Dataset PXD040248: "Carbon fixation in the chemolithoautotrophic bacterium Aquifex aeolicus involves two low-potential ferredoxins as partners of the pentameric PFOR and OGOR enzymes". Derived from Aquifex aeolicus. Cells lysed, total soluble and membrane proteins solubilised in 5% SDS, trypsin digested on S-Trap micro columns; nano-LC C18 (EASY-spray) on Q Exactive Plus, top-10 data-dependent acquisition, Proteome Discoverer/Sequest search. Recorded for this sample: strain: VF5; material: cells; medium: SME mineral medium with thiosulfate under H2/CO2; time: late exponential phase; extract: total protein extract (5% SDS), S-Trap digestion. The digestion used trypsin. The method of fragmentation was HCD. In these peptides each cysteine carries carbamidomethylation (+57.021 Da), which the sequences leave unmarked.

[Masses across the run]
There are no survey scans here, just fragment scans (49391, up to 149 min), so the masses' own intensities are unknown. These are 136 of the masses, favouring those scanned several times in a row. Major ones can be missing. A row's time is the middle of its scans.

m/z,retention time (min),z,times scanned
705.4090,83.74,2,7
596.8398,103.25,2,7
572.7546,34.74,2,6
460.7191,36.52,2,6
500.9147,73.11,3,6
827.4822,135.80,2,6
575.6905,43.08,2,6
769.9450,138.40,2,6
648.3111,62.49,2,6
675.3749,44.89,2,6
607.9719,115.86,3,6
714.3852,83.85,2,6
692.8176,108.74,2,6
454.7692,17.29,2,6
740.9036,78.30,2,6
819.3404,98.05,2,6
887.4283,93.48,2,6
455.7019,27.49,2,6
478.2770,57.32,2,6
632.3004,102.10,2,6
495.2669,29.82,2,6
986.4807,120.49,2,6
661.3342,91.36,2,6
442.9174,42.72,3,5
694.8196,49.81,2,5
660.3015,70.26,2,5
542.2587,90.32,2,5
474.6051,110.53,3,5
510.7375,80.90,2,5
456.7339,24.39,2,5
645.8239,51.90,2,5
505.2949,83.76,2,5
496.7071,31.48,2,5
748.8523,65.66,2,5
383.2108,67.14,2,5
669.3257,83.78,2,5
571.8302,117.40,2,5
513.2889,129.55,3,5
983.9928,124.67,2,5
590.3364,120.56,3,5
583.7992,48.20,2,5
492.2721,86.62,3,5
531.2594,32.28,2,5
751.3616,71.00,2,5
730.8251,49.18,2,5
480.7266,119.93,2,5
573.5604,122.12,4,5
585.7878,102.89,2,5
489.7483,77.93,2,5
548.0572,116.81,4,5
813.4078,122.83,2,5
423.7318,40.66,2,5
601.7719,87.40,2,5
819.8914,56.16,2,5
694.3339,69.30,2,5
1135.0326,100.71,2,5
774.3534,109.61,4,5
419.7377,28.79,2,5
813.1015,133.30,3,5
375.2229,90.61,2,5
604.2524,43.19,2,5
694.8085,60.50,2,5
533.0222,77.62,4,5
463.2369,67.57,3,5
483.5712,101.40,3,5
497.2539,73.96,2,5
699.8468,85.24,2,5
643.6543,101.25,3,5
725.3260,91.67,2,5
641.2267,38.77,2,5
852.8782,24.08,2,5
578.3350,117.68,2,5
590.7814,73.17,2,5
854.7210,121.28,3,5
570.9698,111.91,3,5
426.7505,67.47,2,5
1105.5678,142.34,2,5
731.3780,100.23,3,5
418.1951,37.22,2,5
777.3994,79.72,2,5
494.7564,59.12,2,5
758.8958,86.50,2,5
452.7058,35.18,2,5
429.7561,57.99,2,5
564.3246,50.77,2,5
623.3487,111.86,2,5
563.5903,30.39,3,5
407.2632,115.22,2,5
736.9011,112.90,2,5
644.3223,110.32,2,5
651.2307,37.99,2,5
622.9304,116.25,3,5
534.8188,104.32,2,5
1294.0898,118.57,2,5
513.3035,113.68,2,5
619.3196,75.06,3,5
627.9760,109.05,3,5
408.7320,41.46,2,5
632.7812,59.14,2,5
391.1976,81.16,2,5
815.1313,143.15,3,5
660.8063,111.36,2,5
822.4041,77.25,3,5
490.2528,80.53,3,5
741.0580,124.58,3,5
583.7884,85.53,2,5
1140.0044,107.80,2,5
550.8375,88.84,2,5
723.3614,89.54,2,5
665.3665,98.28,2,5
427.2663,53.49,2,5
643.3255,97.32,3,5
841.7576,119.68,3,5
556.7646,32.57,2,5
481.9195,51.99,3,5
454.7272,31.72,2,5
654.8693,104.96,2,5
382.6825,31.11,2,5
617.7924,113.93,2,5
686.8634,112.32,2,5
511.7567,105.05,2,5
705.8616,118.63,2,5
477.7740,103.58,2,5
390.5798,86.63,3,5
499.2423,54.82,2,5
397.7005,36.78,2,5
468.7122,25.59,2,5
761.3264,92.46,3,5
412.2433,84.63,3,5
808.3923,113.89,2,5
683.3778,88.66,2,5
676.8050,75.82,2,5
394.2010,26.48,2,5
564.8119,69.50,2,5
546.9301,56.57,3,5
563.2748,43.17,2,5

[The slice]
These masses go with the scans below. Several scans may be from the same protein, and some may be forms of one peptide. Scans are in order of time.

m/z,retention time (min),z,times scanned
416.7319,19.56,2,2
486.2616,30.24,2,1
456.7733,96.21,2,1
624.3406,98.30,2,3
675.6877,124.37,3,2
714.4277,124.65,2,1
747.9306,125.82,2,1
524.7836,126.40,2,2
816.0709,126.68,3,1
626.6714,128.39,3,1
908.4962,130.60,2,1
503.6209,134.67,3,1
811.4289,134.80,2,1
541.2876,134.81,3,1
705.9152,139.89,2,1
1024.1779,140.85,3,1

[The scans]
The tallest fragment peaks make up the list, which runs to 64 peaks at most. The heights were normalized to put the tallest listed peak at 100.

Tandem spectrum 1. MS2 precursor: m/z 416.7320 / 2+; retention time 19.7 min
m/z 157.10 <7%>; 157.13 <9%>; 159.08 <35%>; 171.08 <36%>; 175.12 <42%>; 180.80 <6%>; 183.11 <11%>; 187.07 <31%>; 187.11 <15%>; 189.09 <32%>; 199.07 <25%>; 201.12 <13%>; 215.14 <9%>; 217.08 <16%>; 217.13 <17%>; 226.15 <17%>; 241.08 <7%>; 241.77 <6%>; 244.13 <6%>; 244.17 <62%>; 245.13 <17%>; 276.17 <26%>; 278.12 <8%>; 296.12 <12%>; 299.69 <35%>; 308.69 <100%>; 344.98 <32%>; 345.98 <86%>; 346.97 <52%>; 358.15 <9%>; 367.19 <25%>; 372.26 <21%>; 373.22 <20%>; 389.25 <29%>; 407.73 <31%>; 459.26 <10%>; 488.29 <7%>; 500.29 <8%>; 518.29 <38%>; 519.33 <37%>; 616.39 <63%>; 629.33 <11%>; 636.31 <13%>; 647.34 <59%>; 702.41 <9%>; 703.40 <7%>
Top candidate: ESPFKPK
Confidence: high
Source protein: Cyclic di-GMP-binding protein (aq_1400, O67400)
Annotated peaks: 244.17 y2 | 372.26 y3 | 519.33 y4 | 616.39 y5 | 308.69 y5++ | 703.40 y6 | 217.08 b2 | 226.15 y2-H2O | 199.07 b2-H2O | 296.12 b3-H2O | 189.09 a2 | 407.73 precursor-H2O++ | 373.22 internal PFK

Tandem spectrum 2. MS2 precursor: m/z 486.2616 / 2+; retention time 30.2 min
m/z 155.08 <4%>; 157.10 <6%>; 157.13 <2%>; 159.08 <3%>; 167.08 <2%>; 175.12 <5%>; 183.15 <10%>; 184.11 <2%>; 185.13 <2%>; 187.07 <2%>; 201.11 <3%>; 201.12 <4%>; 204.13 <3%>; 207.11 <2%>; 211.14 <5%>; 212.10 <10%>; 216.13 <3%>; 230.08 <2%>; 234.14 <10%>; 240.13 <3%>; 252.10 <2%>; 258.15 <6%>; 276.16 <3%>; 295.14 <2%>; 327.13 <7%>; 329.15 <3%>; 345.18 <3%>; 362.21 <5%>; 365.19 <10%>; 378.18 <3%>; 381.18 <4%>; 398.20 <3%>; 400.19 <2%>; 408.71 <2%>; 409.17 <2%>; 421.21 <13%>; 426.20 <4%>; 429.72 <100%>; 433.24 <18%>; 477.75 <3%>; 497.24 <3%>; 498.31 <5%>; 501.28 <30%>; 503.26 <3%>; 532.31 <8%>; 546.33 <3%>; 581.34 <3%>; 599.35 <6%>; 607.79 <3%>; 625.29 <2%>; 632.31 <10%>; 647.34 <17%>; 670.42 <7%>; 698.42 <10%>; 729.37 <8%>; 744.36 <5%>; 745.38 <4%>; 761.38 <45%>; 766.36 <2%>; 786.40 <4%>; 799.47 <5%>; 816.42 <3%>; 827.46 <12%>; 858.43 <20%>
Top candidate: LPNDVAQSK
Confidence: high
Source protein: Cyclic di-GMP-binding protein (aq_1400, O67400)
Annotated peaks: 234.14 y2 | 362.21 y3 | 433.24 y4 | 532.31 y5 | 647.34 y6 | 761.38 y7 | 858.43 y8 | 429.72 y8++ | 211.14 b2 | 216.13 y2-H2O | 345.18 y3-NH3 | 258.15 y5-NH3++ | 744.36 y7-NH3 | 421.21 y8-NH3++ | 183.15 a2 | 477.75 precursor-NH3++ | 184.11 internal PN-CO | 212.10 internal PN | 230.08 internal ND | 327.13 internal PND | 329.15 internal NDV | 426.20 internal PNDV | 497.24 internal PNDVA | 625.29 internal PNDVAQ

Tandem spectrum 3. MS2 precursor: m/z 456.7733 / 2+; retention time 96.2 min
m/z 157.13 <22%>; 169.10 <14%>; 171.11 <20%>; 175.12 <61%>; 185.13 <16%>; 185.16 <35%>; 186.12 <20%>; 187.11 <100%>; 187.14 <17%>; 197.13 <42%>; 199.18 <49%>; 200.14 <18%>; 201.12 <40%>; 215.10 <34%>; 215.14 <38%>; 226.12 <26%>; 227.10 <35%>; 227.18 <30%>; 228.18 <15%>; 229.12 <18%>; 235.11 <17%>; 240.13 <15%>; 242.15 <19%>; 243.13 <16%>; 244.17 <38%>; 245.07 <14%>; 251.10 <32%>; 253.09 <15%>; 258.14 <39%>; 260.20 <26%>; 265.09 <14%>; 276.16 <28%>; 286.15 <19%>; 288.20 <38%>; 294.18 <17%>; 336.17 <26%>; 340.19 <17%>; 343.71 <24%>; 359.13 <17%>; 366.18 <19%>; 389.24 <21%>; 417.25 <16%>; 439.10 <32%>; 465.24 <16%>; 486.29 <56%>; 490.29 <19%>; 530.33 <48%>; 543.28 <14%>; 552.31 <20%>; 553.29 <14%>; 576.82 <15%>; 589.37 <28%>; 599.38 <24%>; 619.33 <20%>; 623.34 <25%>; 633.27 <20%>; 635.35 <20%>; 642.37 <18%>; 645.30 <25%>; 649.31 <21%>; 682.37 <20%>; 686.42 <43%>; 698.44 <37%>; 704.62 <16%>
Top candidate: DVVLPEIK
Confidence: fairly high
Source protein: Cyclic di-GMP-binding protein (aq_1400, O67400)
Annotated peaks: 260.20 y2 | 389.24 y3 | 486.29 y4 | 599.38 y5 | 698.44 y6 | 215.10 b2 | 187.11 a2

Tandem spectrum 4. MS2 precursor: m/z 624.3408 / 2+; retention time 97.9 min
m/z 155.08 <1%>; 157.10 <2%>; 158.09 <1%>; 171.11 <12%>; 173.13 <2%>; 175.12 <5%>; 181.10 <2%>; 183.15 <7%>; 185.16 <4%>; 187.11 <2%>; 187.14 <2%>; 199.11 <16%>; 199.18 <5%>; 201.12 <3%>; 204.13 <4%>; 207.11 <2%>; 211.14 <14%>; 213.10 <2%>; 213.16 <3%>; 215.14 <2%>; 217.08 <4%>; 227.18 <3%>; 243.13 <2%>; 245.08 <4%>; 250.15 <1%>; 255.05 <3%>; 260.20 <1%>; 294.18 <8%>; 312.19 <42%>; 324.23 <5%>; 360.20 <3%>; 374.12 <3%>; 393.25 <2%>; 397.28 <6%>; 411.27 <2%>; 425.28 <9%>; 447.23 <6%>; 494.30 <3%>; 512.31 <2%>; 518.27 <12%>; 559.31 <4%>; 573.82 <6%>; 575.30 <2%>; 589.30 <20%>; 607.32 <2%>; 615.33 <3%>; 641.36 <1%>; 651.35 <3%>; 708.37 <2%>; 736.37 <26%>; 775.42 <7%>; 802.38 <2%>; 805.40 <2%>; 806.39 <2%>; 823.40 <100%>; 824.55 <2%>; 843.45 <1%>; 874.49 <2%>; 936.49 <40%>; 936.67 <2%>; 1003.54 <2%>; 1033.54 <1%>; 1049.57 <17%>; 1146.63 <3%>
Top candidate: TPLISFAASGGAR
Confidence: high
Source protein: Acetyl-coenzyme A carboxylase carboxyl transferase subunit beta (accD, O66754)
Annotated peaks: 175.12 y1 | 360.20 y4 | 447.23 y5 | 518.27 y6 | 589.30 y7 | 736.37 y8 | 823.40 y9 | 936.49 y10 | 1049.57 y11 | 1146.63 y12 | 573.82 y12++ | 199.11 b2 | 312.19 b3 | 425.28 b4 | 512.31 b5 | 158.09 y1-NH3 | 805.40 y9-H2O | 181.10 b2-H2O | 294.18 b3-H2O | 494.30 b5-H2O | 641.36 b6-H2O | 171.11 a2 | 397.28 a4 | 615.33 precursor-H2O++ | 173.13 internal IS-CO | 183.15 internal PL-CO | 199.18 internal LI-CO | 201.12 internal IS | 211.14 internal PL | 227.18 internal LI | 324.23 internal PLI

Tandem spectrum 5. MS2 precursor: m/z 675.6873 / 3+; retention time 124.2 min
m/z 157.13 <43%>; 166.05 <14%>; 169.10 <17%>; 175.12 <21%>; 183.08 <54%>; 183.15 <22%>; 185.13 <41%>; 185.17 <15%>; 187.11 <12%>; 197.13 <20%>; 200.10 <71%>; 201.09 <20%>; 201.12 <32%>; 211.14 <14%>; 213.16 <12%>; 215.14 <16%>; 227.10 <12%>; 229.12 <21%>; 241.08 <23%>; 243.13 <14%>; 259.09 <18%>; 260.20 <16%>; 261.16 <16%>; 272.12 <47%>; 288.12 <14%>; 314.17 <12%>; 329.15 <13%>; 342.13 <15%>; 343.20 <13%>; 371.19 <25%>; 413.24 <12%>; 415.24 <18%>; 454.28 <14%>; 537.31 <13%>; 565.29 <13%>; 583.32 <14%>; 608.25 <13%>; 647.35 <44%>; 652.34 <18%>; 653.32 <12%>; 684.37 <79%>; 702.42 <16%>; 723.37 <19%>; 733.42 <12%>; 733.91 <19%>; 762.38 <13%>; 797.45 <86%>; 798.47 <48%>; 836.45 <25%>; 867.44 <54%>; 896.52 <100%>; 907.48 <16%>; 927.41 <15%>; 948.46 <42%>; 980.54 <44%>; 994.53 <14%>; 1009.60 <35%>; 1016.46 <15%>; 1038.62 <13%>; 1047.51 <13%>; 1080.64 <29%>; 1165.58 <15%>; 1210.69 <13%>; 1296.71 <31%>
Top candidate: AQEETGLSEAIVITEGHIK
Confidence: high
Source protein: Acetyl-coenzyme A carboxylase carboxyl transferase subunit beta (accD, O66754)
Annotated peaks: 260.20 y2 | 454.28 y4 | 583.32 y5 | 684.37 y6 | 797.45 y7 | 896.52 y8 | 1009.60 y9 | 1080.64 y10 | 1296.71 y12 | 733.91 y14++ | 200.10 b2 | 329.15 b3 | 1016.46 b10 | 183.08 b2-NH3 | 927.41 b9-H2O | 288.12 internal ETG | 314.17 internal EAI

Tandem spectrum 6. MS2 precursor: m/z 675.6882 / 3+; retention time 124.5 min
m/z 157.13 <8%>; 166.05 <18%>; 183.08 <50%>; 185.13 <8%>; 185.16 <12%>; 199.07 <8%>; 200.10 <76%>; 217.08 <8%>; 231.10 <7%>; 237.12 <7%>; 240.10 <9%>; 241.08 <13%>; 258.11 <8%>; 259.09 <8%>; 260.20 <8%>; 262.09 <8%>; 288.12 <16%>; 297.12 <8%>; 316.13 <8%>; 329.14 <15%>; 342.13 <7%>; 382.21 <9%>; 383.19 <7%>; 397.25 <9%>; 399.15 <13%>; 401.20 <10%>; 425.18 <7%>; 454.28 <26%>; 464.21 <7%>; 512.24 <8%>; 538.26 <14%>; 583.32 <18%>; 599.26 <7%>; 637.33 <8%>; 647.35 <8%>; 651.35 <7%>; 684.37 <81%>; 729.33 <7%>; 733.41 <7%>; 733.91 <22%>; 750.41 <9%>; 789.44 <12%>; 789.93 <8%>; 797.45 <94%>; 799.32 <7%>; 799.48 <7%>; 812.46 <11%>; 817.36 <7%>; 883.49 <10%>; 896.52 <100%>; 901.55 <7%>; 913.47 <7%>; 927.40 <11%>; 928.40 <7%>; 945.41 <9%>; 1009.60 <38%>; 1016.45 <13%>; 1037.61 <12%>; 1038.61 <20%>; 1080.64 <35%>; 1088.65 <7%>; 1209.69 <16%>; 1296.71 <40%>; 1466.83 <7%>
The same precursor as scan 5 and at about the same time. Recurring here: scan 5's y5, y6, y7, y8, y9, y10, y12 and y14++.
Top candidate: AQEETGLSEAIVITEGHIK
Confidence: high
Source protein: Acetyl-coenzyme A carboxylase carboxyl transferase subunit beta (accD, O66754)
Annotated peaks: 260.20 y2 | 397.25 y3 | 454.28 y4 | 583.32 y5 | 684.37 y6 | 797.45 y7 | 896.52 y8 | 1009.60 y9 | 1080.64 y10 | 1209.69 y11 | 1296.71 y12 | 1466.83 y14 | 733.91 y14++ | 913.47 y17++ | 200.10 b2 | 329.14 b3 | 945.41 b9 | 1016.45 b10 | 183.08 b2-NH3 | 927.40 b9-H2O | 928.40 b9-NH3 | 157.13 internal AI-CO | 185.13 internal AI | 199.07 internal SE-H2O | 217.08 internal SE | 231.10 internal ET | 240.10 internal QE-H2O | 241.08 internal EE-H2O | 258.11 internal QE | 259.09 internal EE | 288.12 internal ETG | 401.20 internal ETGL | 425.18 internal TEGH

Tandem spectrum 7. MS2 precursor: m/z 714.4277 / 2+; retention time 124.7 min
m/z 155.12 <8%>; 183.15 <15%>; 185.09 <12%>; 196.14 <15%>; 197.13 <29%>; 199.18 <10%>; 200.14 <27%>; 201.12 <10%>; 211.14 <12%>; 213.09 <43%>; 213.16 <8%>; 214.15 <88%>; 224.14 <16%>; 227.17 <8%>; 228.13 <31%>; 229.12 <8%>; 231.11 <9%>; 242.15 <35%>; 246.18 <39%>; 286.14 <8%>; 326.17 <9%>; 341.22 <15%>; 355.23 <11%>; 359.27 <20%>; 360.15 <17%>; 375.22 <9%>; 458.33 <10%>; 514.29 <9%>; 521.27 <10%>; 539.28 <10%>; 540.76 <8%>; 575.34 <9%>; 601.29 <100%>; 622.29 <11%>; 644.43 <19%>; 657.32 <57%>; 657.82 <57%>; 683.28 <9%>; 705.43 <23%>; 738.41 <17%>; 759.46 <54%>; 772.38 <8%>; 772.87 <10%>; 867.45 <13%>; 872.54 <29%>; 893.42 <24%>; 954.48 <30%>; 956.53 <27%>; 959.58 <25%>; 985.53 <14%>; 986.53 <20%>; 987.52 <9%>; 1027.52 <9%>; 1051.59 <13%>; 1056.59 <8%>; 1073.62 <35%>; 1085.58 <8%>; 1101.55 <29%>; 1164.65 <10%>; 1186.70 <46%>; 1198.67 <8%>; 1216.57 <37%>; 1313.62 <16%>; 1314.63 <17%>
Top candidate: QILNSLDSVVLVK
Confidence: high
Source protein: Cyclic di-GMP-binding protein (aq_1400, O67400)
Annotated peaks: 246.18 y2 | 359.27 y3 | 458.33 y4 | 644.43 y6 | 759.46 y7 | 872.54 y8 | 959.58 y9 | 1073.62 y10 | 1186.70 y11 | 242.15 b2 | 355.23 b3 | 1056.59 y10-NH3 | 224.14 b2-H2O | 539.28 b5-NH3 | 1164.65 b11-H2O | 214.15 a2 | 341.22 internal ILN
Likely also present: IPDFSEYTVEVK/2 at m/z 713.86, with 211.14 b2 | 326.17 b3 | 375.22 y3 | 575.34 y5 | 867.45 y7 | 954.48 y8 | 1101.55 y9 | 1216.57 y10 | 1313.62 y11

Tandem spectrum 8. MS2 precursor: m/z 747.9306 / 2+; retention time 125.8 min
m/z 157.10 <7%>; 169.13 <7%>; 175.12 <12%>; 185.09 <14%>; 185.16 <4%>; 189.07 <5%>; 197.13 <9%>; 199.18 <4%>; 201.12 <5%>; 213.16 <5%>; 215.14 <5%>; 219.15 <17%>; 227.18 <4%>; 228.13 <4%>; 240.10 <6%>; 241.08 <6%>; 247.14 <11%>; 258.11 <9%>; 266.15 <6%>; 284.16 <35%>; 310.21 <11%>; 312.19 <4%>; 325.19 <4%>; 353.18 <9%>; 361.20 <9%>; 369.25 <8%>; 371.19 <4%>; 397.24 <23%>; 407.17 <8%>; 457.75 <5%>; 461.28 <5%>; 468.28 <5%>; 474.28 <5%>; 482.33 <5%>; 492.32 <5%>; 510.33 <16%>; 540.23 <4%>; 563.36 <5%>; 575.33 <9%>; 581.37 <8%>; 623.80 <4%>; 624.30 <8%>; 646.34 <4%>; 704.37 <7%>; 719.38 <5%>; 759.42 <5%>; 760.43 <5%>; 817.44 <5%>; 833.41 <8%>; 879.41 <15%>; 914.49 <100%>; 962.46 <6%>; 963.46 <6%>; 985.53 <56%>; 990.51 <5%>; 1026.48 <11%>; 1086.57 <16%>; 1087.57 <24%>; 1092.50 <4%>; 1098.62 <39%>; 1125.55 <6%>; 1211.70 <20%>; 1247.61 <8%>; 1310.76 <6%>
Top candidate: SPVLLAPGEEITLR
Confidence: high
Source protein: Cyclic di-GMP-binding protein (aq_1400, O67400)
Annotated peaks: 175.12 y1 | 817.44 y7 | 914.49 y8 | 457.75 y8++ | 985.53 y9 | 1098.62 y10 | 1211.70 y11 | 1310.76 y12 | 185.09 b2 | 284.16 b3 | 397.24 b4 | 510.33 b5 | 581.37 b6 | 266.15 b3-H2O | 492.32 b5-H2O | 563.36 b6-H2O | 157.10 a2 | 369.25 a4 | 482.33 a5 | 169.13 internal PV-CO | 185.16 internal VL-CO | 197.13 internal PV | 199.18 internal LL-CO | 213.16 internal VL | 215.14 internal IT | 227.18 internal LL | 310.21 internal PVL

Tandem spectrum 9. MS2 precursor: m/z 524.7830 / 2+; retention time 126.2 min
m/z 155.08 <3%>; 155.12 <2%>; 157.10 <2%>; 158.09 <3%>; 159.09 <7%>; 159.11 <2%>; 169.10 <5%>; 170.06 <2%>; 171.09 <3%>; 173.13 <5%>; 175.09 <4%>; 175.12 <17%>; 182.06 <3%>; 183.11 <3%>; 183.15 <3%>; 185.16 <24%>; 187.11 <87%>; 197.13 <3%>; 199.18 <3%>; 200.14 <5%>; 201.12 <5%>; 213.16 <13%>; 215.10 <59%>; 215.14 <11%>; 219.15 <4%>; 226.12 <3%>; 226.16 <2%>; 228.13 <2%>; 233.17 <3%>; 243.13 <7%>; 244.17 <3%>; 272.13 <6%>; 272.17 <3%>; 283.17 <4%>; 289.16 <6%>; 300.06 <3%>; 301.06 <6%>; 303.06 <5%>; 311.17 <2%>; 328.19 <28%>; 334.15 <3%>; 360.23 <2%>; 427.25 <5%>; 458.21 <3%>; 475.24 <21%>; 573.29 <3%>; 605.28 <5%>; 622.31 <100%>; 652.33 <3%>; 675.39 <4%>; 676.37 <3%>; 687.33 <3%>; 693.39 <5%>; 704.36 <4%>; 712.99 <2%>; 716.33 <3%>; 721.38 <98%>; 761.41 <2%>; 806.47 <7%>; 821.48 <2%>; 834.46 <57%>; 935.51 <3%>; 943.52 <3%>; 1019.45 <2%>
Top candidate: DVIVFWNR
Confidence: high
Source protein: Cyclic di-GMP-binding protein (aq_1400, O67400)
Annotated peaks: 175.12 y1 | 289.16 y2 | 475.24 y3 | 622.31 y4 | 721.38 y5 | 834.46 y6 | 215.10 b2 | 328.19 b3 | 427.25 b4 | 158.09 y1-NH3 | 272.13 y2-NH3 | 458.21 y3-NH3 | 605.28 y4-NH3 | 187.11 a2 | 185.16 internal VI-CO | 213.16 internal VI | 334.15 internal FW | 360.23 internal IVF | 159.09 Imm-W

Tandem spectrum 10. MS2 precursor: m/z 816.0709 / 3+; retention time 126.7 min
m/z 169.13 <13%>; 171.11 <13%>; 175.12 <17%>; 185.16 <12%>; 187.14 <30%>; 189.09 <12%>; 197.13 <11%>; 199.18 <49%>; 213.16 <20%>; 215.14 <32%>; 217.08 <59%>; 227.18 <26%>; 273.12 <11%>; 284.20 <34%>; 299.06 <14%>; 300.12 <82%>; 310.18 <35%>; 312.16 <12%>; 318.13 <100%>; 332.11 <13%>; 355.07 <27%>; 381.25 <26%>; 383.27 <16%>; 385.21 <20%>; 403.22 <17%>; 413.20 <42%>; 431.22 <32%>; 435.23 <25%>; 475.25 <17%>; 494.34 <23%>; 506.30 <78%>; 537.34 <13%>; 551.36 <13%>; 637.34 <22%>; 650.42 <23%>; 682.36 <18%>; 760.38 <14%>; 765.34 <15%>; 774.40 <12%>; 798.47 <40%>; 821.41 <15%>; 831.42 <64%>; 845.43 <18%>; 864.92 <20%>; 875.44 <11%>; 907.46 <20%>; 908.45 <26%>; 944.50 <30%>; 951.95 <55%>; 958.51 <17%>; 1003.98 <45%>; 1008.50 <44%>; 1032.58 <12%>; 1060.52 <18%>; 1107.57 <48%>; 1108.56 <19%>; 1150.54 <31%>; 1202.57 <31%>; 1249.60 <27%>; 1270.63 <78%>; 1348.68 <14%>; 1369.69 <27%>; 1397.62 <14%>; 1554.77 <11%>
Top candidate: TDTILSSSSGQVYYIGHMPVYK
Confidence: high
Source protein: Cyclic di-GMP-binding protein (aq_1400, O67400)
Annotated peaks: 310.18 y2 | 506.30 y4 | 637.34 y5 | 774.40 y6 | 831.42 y7 | 944.50 y8 | 1107.57 y9 | 1270.63 y10 | 1369.69 y11 | 1554.77 y13 | 821.41 y14++ | 864.92 y15++ | 908.45 y16++ | 951.95 y17++ | 1008.50 y18++ | 217.08 b2 | 318.13 b3 | 431.22 b4 | 1150.54 b21++ | 300.12 b3-H2O | 413.20 b4-H2O | 1060.52 b20-NH3++ | 189.09 a2 | 403.22 a4 | 169.13 internal PV-CO | 171.11 internal IG | 187.14 internal TI-CO | 197.13 internal PV | 199.18 internal IL-CO | 215.14 internal TI | 227.18 internal IL | 273.12 internal SGQ
Likely also present: DDTVDELYHQLER/2 at m/z 816.88, with 175.12 y1 | 332.11 b3 | 682.36 y5 | 845.43 y6 | 958.51 y7

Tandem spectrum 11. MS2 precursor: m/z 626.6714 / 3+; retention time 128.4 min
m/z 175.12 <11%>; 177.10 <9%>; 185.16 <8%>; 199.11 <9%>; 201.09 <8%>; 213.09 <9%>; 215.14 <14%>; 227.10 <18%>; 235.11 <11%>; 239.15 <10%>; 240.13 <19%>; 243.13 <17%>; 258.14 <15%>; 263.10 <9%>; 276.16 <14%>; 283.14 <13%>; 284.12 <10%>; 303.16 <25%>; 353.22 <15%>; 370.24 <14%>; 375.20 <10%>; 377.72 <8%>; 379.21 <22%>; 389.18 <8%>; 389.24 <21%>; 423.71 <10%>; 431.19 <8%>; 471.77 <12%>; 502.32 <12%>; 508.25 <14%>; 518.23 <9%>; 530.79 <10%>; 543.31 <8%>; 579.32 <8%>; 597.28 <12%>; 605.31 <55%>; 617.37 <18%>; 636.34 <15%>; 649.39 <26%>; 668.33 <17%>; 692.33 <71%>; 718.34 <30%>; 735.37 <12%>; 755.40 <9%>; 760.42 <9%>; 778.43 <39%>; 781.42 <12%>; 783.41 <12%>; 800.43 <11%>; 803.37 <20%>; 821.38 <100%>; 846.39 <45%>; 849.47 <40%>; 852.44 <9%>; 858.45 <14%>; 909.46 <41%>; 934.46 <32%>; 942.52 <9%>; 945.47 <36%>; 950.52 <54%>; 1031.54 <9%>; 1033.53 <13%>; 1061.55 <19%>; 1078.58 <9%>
Top candidate: QKLPEGFQTAEFLLEK
Confidence: high
Source protein: Acetyl-coenzyme A carboxylase carboxyl transferase subunit beta (accD, O66754)
Annotated peaks: 276.16 y2 | 389.24 y3 | 502.32 y4 | 649.39 y5 | 778.43 y6 | 849.47 y7 | 950.52 y8 | 1078.58 y9 | 370.24 b3 | 800.43 b7 | 258.14 y2-H2O | 760.42 y6-H2O | 1061.55 y9-NH3 | 530.79 y9-H2O++ | 239.15 b2-H2O | 240.13 b2-NH3 | 353.22 b3-NH3 | 579.32 b5-NH3 | 636.34 b6-NH3 | 783.41 b7-NH3 | 284.12 internal PEG | 431.19 internal PEGF
Likely also present: SPYQEIQVIESPEFGR/3 at m/z 626.98, with 175.12 y1 | 379.21 y3 | 508.25 y4 | 692.33 y6 | 718.34 b6 | 821.38 y7 | 846.39 b7 | 934.46 y8 | 945.47 b8 | 1033.53 y9

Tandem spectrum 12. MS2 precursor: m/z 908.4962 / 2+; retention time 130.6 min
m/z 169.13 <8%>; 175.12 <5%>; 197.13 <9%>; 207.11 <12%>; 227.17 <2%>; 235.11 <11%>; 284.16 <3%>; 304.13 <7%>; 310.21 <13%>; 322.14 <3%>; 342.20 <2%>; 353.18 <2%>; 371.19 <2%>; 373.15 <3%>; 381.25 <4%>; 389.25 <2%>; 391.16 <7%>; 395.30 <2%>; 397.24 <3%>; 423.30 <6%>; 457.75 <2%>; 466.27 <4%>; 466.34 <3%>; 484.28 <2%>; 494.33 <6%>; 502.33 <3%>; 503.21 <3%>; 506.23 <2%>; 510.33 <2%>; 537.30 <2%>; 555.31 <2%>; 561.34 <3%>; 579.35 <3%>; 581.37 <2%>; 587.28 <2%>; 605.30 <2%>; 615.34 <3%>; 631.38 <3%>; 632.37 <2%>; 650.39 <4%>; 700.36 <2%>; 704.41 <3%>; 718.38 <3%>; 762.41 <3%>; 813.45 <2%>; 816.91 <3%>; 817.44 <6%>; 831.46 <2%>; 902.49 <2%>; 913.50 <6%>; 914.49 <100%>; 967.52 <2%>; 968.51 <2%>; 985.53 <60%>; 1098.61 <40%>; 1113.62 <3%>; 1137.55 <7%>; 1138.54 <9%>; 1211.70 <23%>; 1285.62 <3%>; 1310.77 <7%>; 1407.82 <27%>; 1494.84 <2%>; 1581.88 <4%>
Against scan 8, this peptide measures about 321.13 Da heavier. Recurring here: scan 8's y1, y7, y8, y8++, y9, y10, y11 and y12. Moved by the same mass: scan 8's b2 to 506.23 (b5 here), b3 to 605.30 (b6 here), b4 to 718.38 (b7 here), b5 to 831.46 (b8 here), b6 to 902.49 (b9 here).
Top candidate: AYSSPVLLAPGEEITLR
Confidence: high
Source protein: Cyclic di-GMP-binding protein (aq_1400, O67400)
Annotated peaks: 175.12 y1 | 389.25 y3 | 502.33 y4 | 631.38 y5 | 817.44 y7 | 914.49 y8 | 457.75 y8++ | 985.53 y9 | 1098.61 y10 | 1211.70 y11 | 1310.77 y12 | 1407.82 y13 | 704.41 y13++ | 1494.84 y14 | 1581.88 y15 | 235.11 b2 | 322.14 b3 | 506.23 b5 | 605.30 b6 | 718.38 b7 | 831.46 b8 | 902.49 b9 | 967.52 y9-H2O | 968.51 y9-NH3 | 304.13 b3-H2O | 391.16 b4-H2O | 587.28 b6-H2O | 700.36 b7-H2O | 813.45 b8-H2O | 207.11 a2 | 169.13 internal PV-CO | 197.13 internal PV | 227.17 internal LL | 284.16 internal SPV | 310.21 internal PVL | 371.19 internal SSPV | 397.24 internal SPVL | 423.30 internal PVLL | 494.33 internal PVLLA

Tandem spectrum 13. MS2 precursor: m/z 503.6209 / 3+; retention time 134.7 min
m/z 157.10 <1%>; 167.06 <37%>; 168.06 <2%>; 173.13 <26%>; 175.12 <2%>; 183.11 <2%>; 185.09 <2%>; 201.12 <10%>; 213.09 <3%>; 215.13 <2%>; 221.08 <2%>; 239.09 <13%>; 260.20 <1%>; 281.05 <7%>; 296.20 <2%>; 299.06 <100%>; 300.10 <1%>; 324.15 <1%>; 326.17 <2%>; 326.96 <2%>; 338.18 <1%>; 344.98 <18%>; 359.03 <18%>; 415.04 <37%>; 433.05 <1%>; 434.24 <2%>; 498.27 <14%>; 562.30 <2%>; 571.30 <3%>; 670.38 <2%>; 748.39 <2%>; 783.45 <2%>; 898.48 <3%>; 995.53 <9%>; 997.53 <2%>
Top candidate: SLISLPDLVHWTK
Confidence: high
Source protein: Cyclic di-GMP-binding protein (aq_1400, O67400)
Annotated peaks: 434.24 y3 | 571.30 y4 | 783.45 y6 | 898.48 y7 | 995.53 y8 | 498.27 y8++ | 201.12 b2 | 183.11 b2-H2O | 296.20 b3-H2O | 173.13 a2 | 326.17 internal LPD | 562.30 internal PDLVH

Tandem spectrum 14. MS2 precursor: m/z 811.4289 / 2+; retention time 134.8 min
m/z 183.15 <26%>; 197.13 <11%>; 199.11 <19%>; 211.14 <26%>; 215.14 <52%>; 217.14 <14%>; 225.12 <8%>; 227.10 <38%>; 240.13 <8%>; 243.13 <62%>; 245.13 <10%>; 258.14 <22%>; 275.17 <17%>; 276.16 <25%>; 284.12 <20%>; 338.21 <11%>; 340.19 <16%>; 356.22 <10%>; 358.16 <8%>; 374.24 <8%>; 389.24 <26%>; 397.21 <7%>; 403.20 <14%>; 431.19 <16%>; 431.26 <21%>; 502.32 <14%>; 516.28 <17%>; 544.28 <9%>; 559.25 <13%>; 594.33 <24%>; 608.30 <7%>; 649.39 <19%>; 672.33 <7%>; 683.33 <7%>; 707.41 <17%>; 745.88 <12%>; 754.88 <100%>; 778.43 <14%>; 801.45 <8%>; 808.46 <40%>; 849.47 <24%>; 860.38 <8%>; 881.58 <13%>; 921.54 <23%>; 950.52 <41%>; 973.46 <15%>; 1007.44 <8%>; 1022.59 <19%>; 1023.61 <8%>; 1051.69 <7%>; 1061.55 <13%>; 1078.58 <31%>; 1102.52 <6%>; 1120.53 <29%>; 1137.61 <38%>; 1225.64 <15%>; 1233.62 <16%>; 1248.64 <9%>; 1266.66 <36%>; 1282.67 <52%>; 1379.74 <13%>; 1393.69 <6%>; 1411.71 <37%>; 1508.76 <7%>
Compared with scan 11, this peptide measures about 256.15 Da lighter. Recurring here: scan 11's y2, y3, y4, y5, y6, y7, y8 and y9. Moved by the same mass: scan 11's b7 to 544.28 (b5 here).
Top candidate: LPEGFQTAEFLLEK
Confidence: high
Source protein: Acetyl-coenzyme A carboxylase carboxyl transferase subunit beta (accD, O66754)
Annotated peaks: 276.16 y2 | 389.24 y3 | 502.32 y4 | 649.39 y5 | 778.43 y6 | 849.47 y7 | 950.52 y8 | 1078.58 y9 | 1225.64 y10 | 1282.67 y11 | 1411.71 y12 | 1508.76 y13 | 754.88 y13++ | 211.14 b2 | 340.19 b3 | 397.21 b4 | 544.28 b5 | 672.33 b6 | 973.46 b9 | 1120.53 b10 | 1233.62 b11 | 258.14 y2-H2O | 1061.55 y9-NH3 | 1393.69 y12-H2O | 745.88 y13-H2O++ | 1102.52 b10-H2O | 183.15 a2 | 516.28 a5 | 199.11 internal PE-CO | 215.14 internal LE-CO | 225.12 internal LE-H2O | 227.10 internal PE | 243.13 internal LE | 284.12 internal PEG | 338.21 internal LLE-H2O | 356.22 internal LLE | 431.19 internal PEGF | 559.25 internal PEGFQ

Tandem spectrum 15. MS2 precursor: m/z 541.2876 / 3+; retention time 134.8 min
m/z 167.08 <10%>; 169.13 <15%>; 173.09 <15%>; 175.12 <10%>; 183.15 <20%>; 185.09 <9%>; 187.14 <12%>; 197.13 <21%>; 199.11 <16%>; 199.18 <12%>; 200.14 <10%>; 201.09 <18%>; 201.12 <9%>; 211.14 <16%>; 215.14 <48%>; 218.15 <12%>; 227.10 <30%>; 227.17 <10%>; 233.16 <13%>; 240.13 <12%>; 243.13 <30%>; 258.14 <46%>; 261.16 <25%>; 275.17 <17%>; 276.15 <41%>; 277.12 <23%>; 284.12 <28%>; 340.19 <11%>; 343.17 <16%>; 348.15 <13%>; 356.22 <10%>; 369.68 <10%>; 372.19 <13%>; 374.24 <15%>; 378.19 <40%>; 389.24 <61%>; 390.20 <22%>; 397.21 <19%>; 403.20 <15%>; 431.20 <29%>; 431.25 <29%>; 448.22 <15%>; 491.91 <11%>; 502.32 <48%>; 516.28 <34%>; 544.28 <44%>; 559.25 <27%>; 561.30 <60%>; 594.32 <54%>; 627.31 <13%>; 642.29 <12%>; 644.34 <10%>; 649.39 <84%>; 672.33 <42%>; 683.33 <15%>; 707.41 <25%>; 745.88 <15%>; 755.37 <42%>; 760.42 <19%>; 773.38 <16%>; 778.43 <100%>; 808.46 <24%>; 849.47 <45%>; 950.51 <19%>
The same neutral mass as scan 14, at another charge and at about the same time. Recurring here: that scan's b6, y2, y3, y4, y5, y6, y7 and y8.
Top candidate: LPEGFQTAEFLLEK
Confidence: high
Source protein: Acetyl-coenzyme A carboxylase carboxyl transferase subunit beta (accD, O66754)
Annotated peaks: 276.15 y2 | 389.24 y3 | 502.32 y4 | 649.39 y5 | 778.43 y6 | 849.47 y7 | 950.51 y8 | 211.14 b2 | 340.19 b3 | 397.21 b4 | 544.28 b5 | 672.33 b6 | 773.38 b7 | 258.14 y2-H2O | 760.42 y6-H2O | 745.88 y13-H2O++ | 755.37 b7-H2O | 183.15 a2 | 516.28 a5 | 644.34 a6 | 173.09 internal TA | 199.11 internal PE-CO | 199.18 internal LL-CO | 201.09 internal AE | 215.14 internal LE-CO | 227.10 internal PE | 227.17 internal LL | 233.16 internal FL-CO | 243.13 internal LE | 261.16 internal FL | 277.12 internal EF | 284.12 internal PEG | 348.15 internal AEF | 356.22 internal LLE | 372.19 internal EFL-H2O | 374.24 internal FLL | 390.20 internal EFL | 448.22 internal FQTA | 559.25 internal PEGFQ

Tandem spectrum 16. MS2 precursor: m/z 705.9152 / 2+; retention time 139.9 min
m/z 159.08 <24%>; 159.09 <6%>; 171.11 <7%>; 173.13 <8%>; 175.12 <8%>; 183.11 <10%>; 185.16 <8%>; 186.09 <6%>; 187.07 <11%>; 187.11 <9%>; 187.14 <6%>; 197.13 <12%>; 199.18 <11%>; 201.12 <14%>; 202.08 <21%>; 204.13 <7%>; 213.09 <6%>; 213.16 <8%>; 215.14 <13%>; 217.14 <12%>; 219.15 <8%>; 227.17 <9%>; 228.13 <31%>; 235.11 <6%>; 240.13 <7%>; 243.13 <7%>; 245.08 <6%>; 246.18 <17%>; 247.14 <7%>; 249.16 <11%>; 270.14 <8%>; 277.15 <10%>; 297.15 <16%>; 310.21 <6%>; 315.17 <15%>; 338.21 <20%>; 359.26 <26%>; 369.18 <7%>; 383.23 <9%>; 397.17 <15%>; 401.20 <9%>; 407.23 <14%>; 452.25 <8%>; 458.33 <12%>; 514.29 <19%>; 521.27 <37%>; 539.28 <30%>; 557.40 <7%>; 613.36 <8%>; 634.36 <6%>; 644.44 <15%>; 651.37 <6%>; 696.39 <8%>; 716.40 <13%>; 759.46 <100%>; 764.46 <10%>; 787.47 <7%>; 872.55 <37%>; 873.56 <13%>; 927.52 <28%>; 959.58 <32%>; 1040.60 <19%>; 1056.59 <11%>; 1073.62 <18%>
Relative to scan 7, the neutral mass is about 17.02 Da lighter. Recurring here: that scan's y2, y3, y4, y6, y7, y8, y9 and y10. Shifted by that mass: scan 7's b3 to 338.21.
Top candidate: (pyro)-QILNSLDSVVLVK
Confidence: high
Source protein: Cyclic di-GMP-binding protein (aq_1400, O67400)
Annotated peaks: 246.18 y2 | 359.26 y3 | 458.33 y4 | 557.40 y5 | 644.44 y6 | 759.46 y7 | 872.55 y8 | 959.58 y9 | 1073.62 y10 | 338.21 b3 | 452.25 b4 | 539.28 b5 | 1056.59 y10-NH3 | 521.27 b5-H2O | 634.36 b6-H2O | 197.13 a2 | 310.21 a3 | 173.13 internal SL-CO | 183.11 internal SL-H2O | 185.16 internal VL-CO | 187.11 internal SV | 199.18 internal IL-CO | 201.12 internal SL | 202.08 internal NS | 213.16 internal VL | 227.17 internal IL | 228.13 internal LN | 297.15 internal LNS-H2O | 315.17 internal LNS | 401.20 internal DSVV

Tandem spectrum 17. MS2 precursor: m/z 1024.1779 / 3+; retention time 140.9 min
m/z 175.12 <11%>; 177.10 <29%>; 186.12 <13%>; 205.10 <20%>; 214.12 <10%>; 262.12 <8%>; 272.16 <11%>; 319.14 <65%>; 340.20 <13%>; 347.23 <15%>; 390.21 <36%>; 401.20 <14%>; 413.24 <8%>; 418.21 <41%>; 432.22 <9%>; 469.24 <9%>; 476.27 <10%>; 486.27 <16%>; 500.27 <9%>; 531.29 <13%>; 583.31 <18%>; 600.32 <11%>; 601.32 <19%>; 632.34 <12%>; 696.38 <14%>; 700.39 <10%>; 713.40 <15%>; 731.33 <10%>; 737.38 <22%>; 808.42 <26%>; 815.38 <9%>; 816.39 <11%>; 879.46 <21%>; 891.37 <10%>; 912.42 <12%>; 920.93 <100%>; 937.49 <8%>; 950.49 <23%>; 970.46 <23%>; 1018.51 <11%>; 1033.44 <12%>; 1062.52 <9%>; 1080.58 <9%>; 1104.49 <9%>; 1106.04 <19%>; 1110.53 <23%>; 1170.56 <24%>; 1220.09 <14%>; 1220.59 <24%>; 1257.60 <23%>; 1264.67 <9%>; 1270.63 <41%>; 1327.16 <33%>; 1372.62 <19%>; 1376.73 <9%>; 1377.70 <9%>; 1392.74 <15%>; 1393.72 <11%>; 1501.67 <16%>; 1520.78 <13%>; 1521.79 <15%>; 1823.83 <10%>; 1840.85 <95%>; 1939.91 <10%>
Top candidate: GFNVLTVESALVPNKEDFCAAANFESLK
Confidence: high
Source protein: Cyclic di-GMP-binding protein (aq_1400, O67400)
Annotated peaks: 347.23 y3 | 476.27 y4 | 737.38 y6 | 808.42 y7 | 879.46 y8 | 950.49 y9 | 1110.53 y10 | 1257.60 y11 | 1372.62 y12 | 1501.67 y13 | 815.38 y14++ | 1840.85 y16 | 920.93 y16++ | 1939.91 y17 | 970.46 y17++ | 1062.52 y19++ | 1106.04 y20++ | 1170.56 y21++ | 1220.09 y22++ | 1270.63 y23++ | 1327.16 y24++ | 205.10 b2 | 319.14 b3 | 418.21 b4 | 531.29 b5 | 632.34 b6 | 1018.51 b10 | 1823.83 y16-NH3 | 912.42 y16-NH3++ | 713.40 b7-H2O | 177.10 a2 | 390.21 a4 | 186.12 internal NV-CO | 214.12 internal NV | 262.12 internal FN | 272.16 internal SAL | 340.20 internal PNK | 401.20 internal ESAL | 469.24 internal PNKE | 731.33 internal PNKEDF | 1220.59 y22++ 13C

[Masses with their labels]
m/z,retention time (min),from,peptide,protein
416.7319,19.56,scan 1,ESPFKPK,Cyclic di-GMP-binding protein (O67400)
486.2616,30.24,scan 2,LPNDVAQSK,Cyclic di-GMP-binding protein (O67400)
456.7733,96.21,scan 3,DVVLPEIK,Cyclic di-GMP-binding protein (O67400)
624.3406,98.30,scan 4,TPLISFAASGGAR,accD
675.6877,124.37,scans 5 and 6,AQEETGLSEAIVITEGHIK,accD
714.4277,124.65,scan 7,QILNSLDSVVLVK,Cyclic di-GMP-binding protein (O67400)
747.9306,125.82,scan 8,SPVLLAPGEEITLR,Cyclic di-GMP-binding protein (O67400)
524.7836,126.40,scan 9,DVIVFWNR,Cyclic di-GMP-binding protein (O67400)
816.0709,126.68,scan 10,TDTILSSSSGQVYYIGHMPVYK,Cyclic di-GMP-binding protein (O67400)
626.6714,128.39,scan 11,QKLPEGFQTAEFLLEK,accD
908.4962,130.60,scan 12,AYSSPVLLAPGEEITLR,Cyclic di-GMP-binding protein (O67400)
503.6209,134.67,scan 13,SLISLPDLVHWTK,Cyclic di-GMP-binding protein (O67400)
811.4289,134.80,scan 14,LPEGFQTAEFLLEK,accD
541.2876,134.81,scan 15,LPEGFQTAEFLLEK,accD
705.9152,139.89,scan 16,(pyro)-QILNSLDSVVLVK,Cyclic di-GMP-binding protein (O67400)
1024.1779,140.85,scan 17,GFNVLTVESALVPNKEDFCAAANFESLK,Cyclic di-GMP-binding protein (O67400)

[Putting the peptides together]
- Scans 1, 2, 3, 7, 8, 9, 10, 12, 13, 16 and 17: 10 peptides of Cyclic di-GMP-binding protein (aq_1400, O67400). These scans cover residues 276-300, 389-416, 423-435, 498-514, 521-533, 561-567 and 608-629 of its 682 residues.
- Scans 4, 5, 6, 11, 14 and 15: 4 peptides of Acetyl-coenzyme A carboxylase carboxyl transferase subunit beta (accD, O66754). These scans cover residues 92-110, 148-160 and 233-248 of its 276 residues.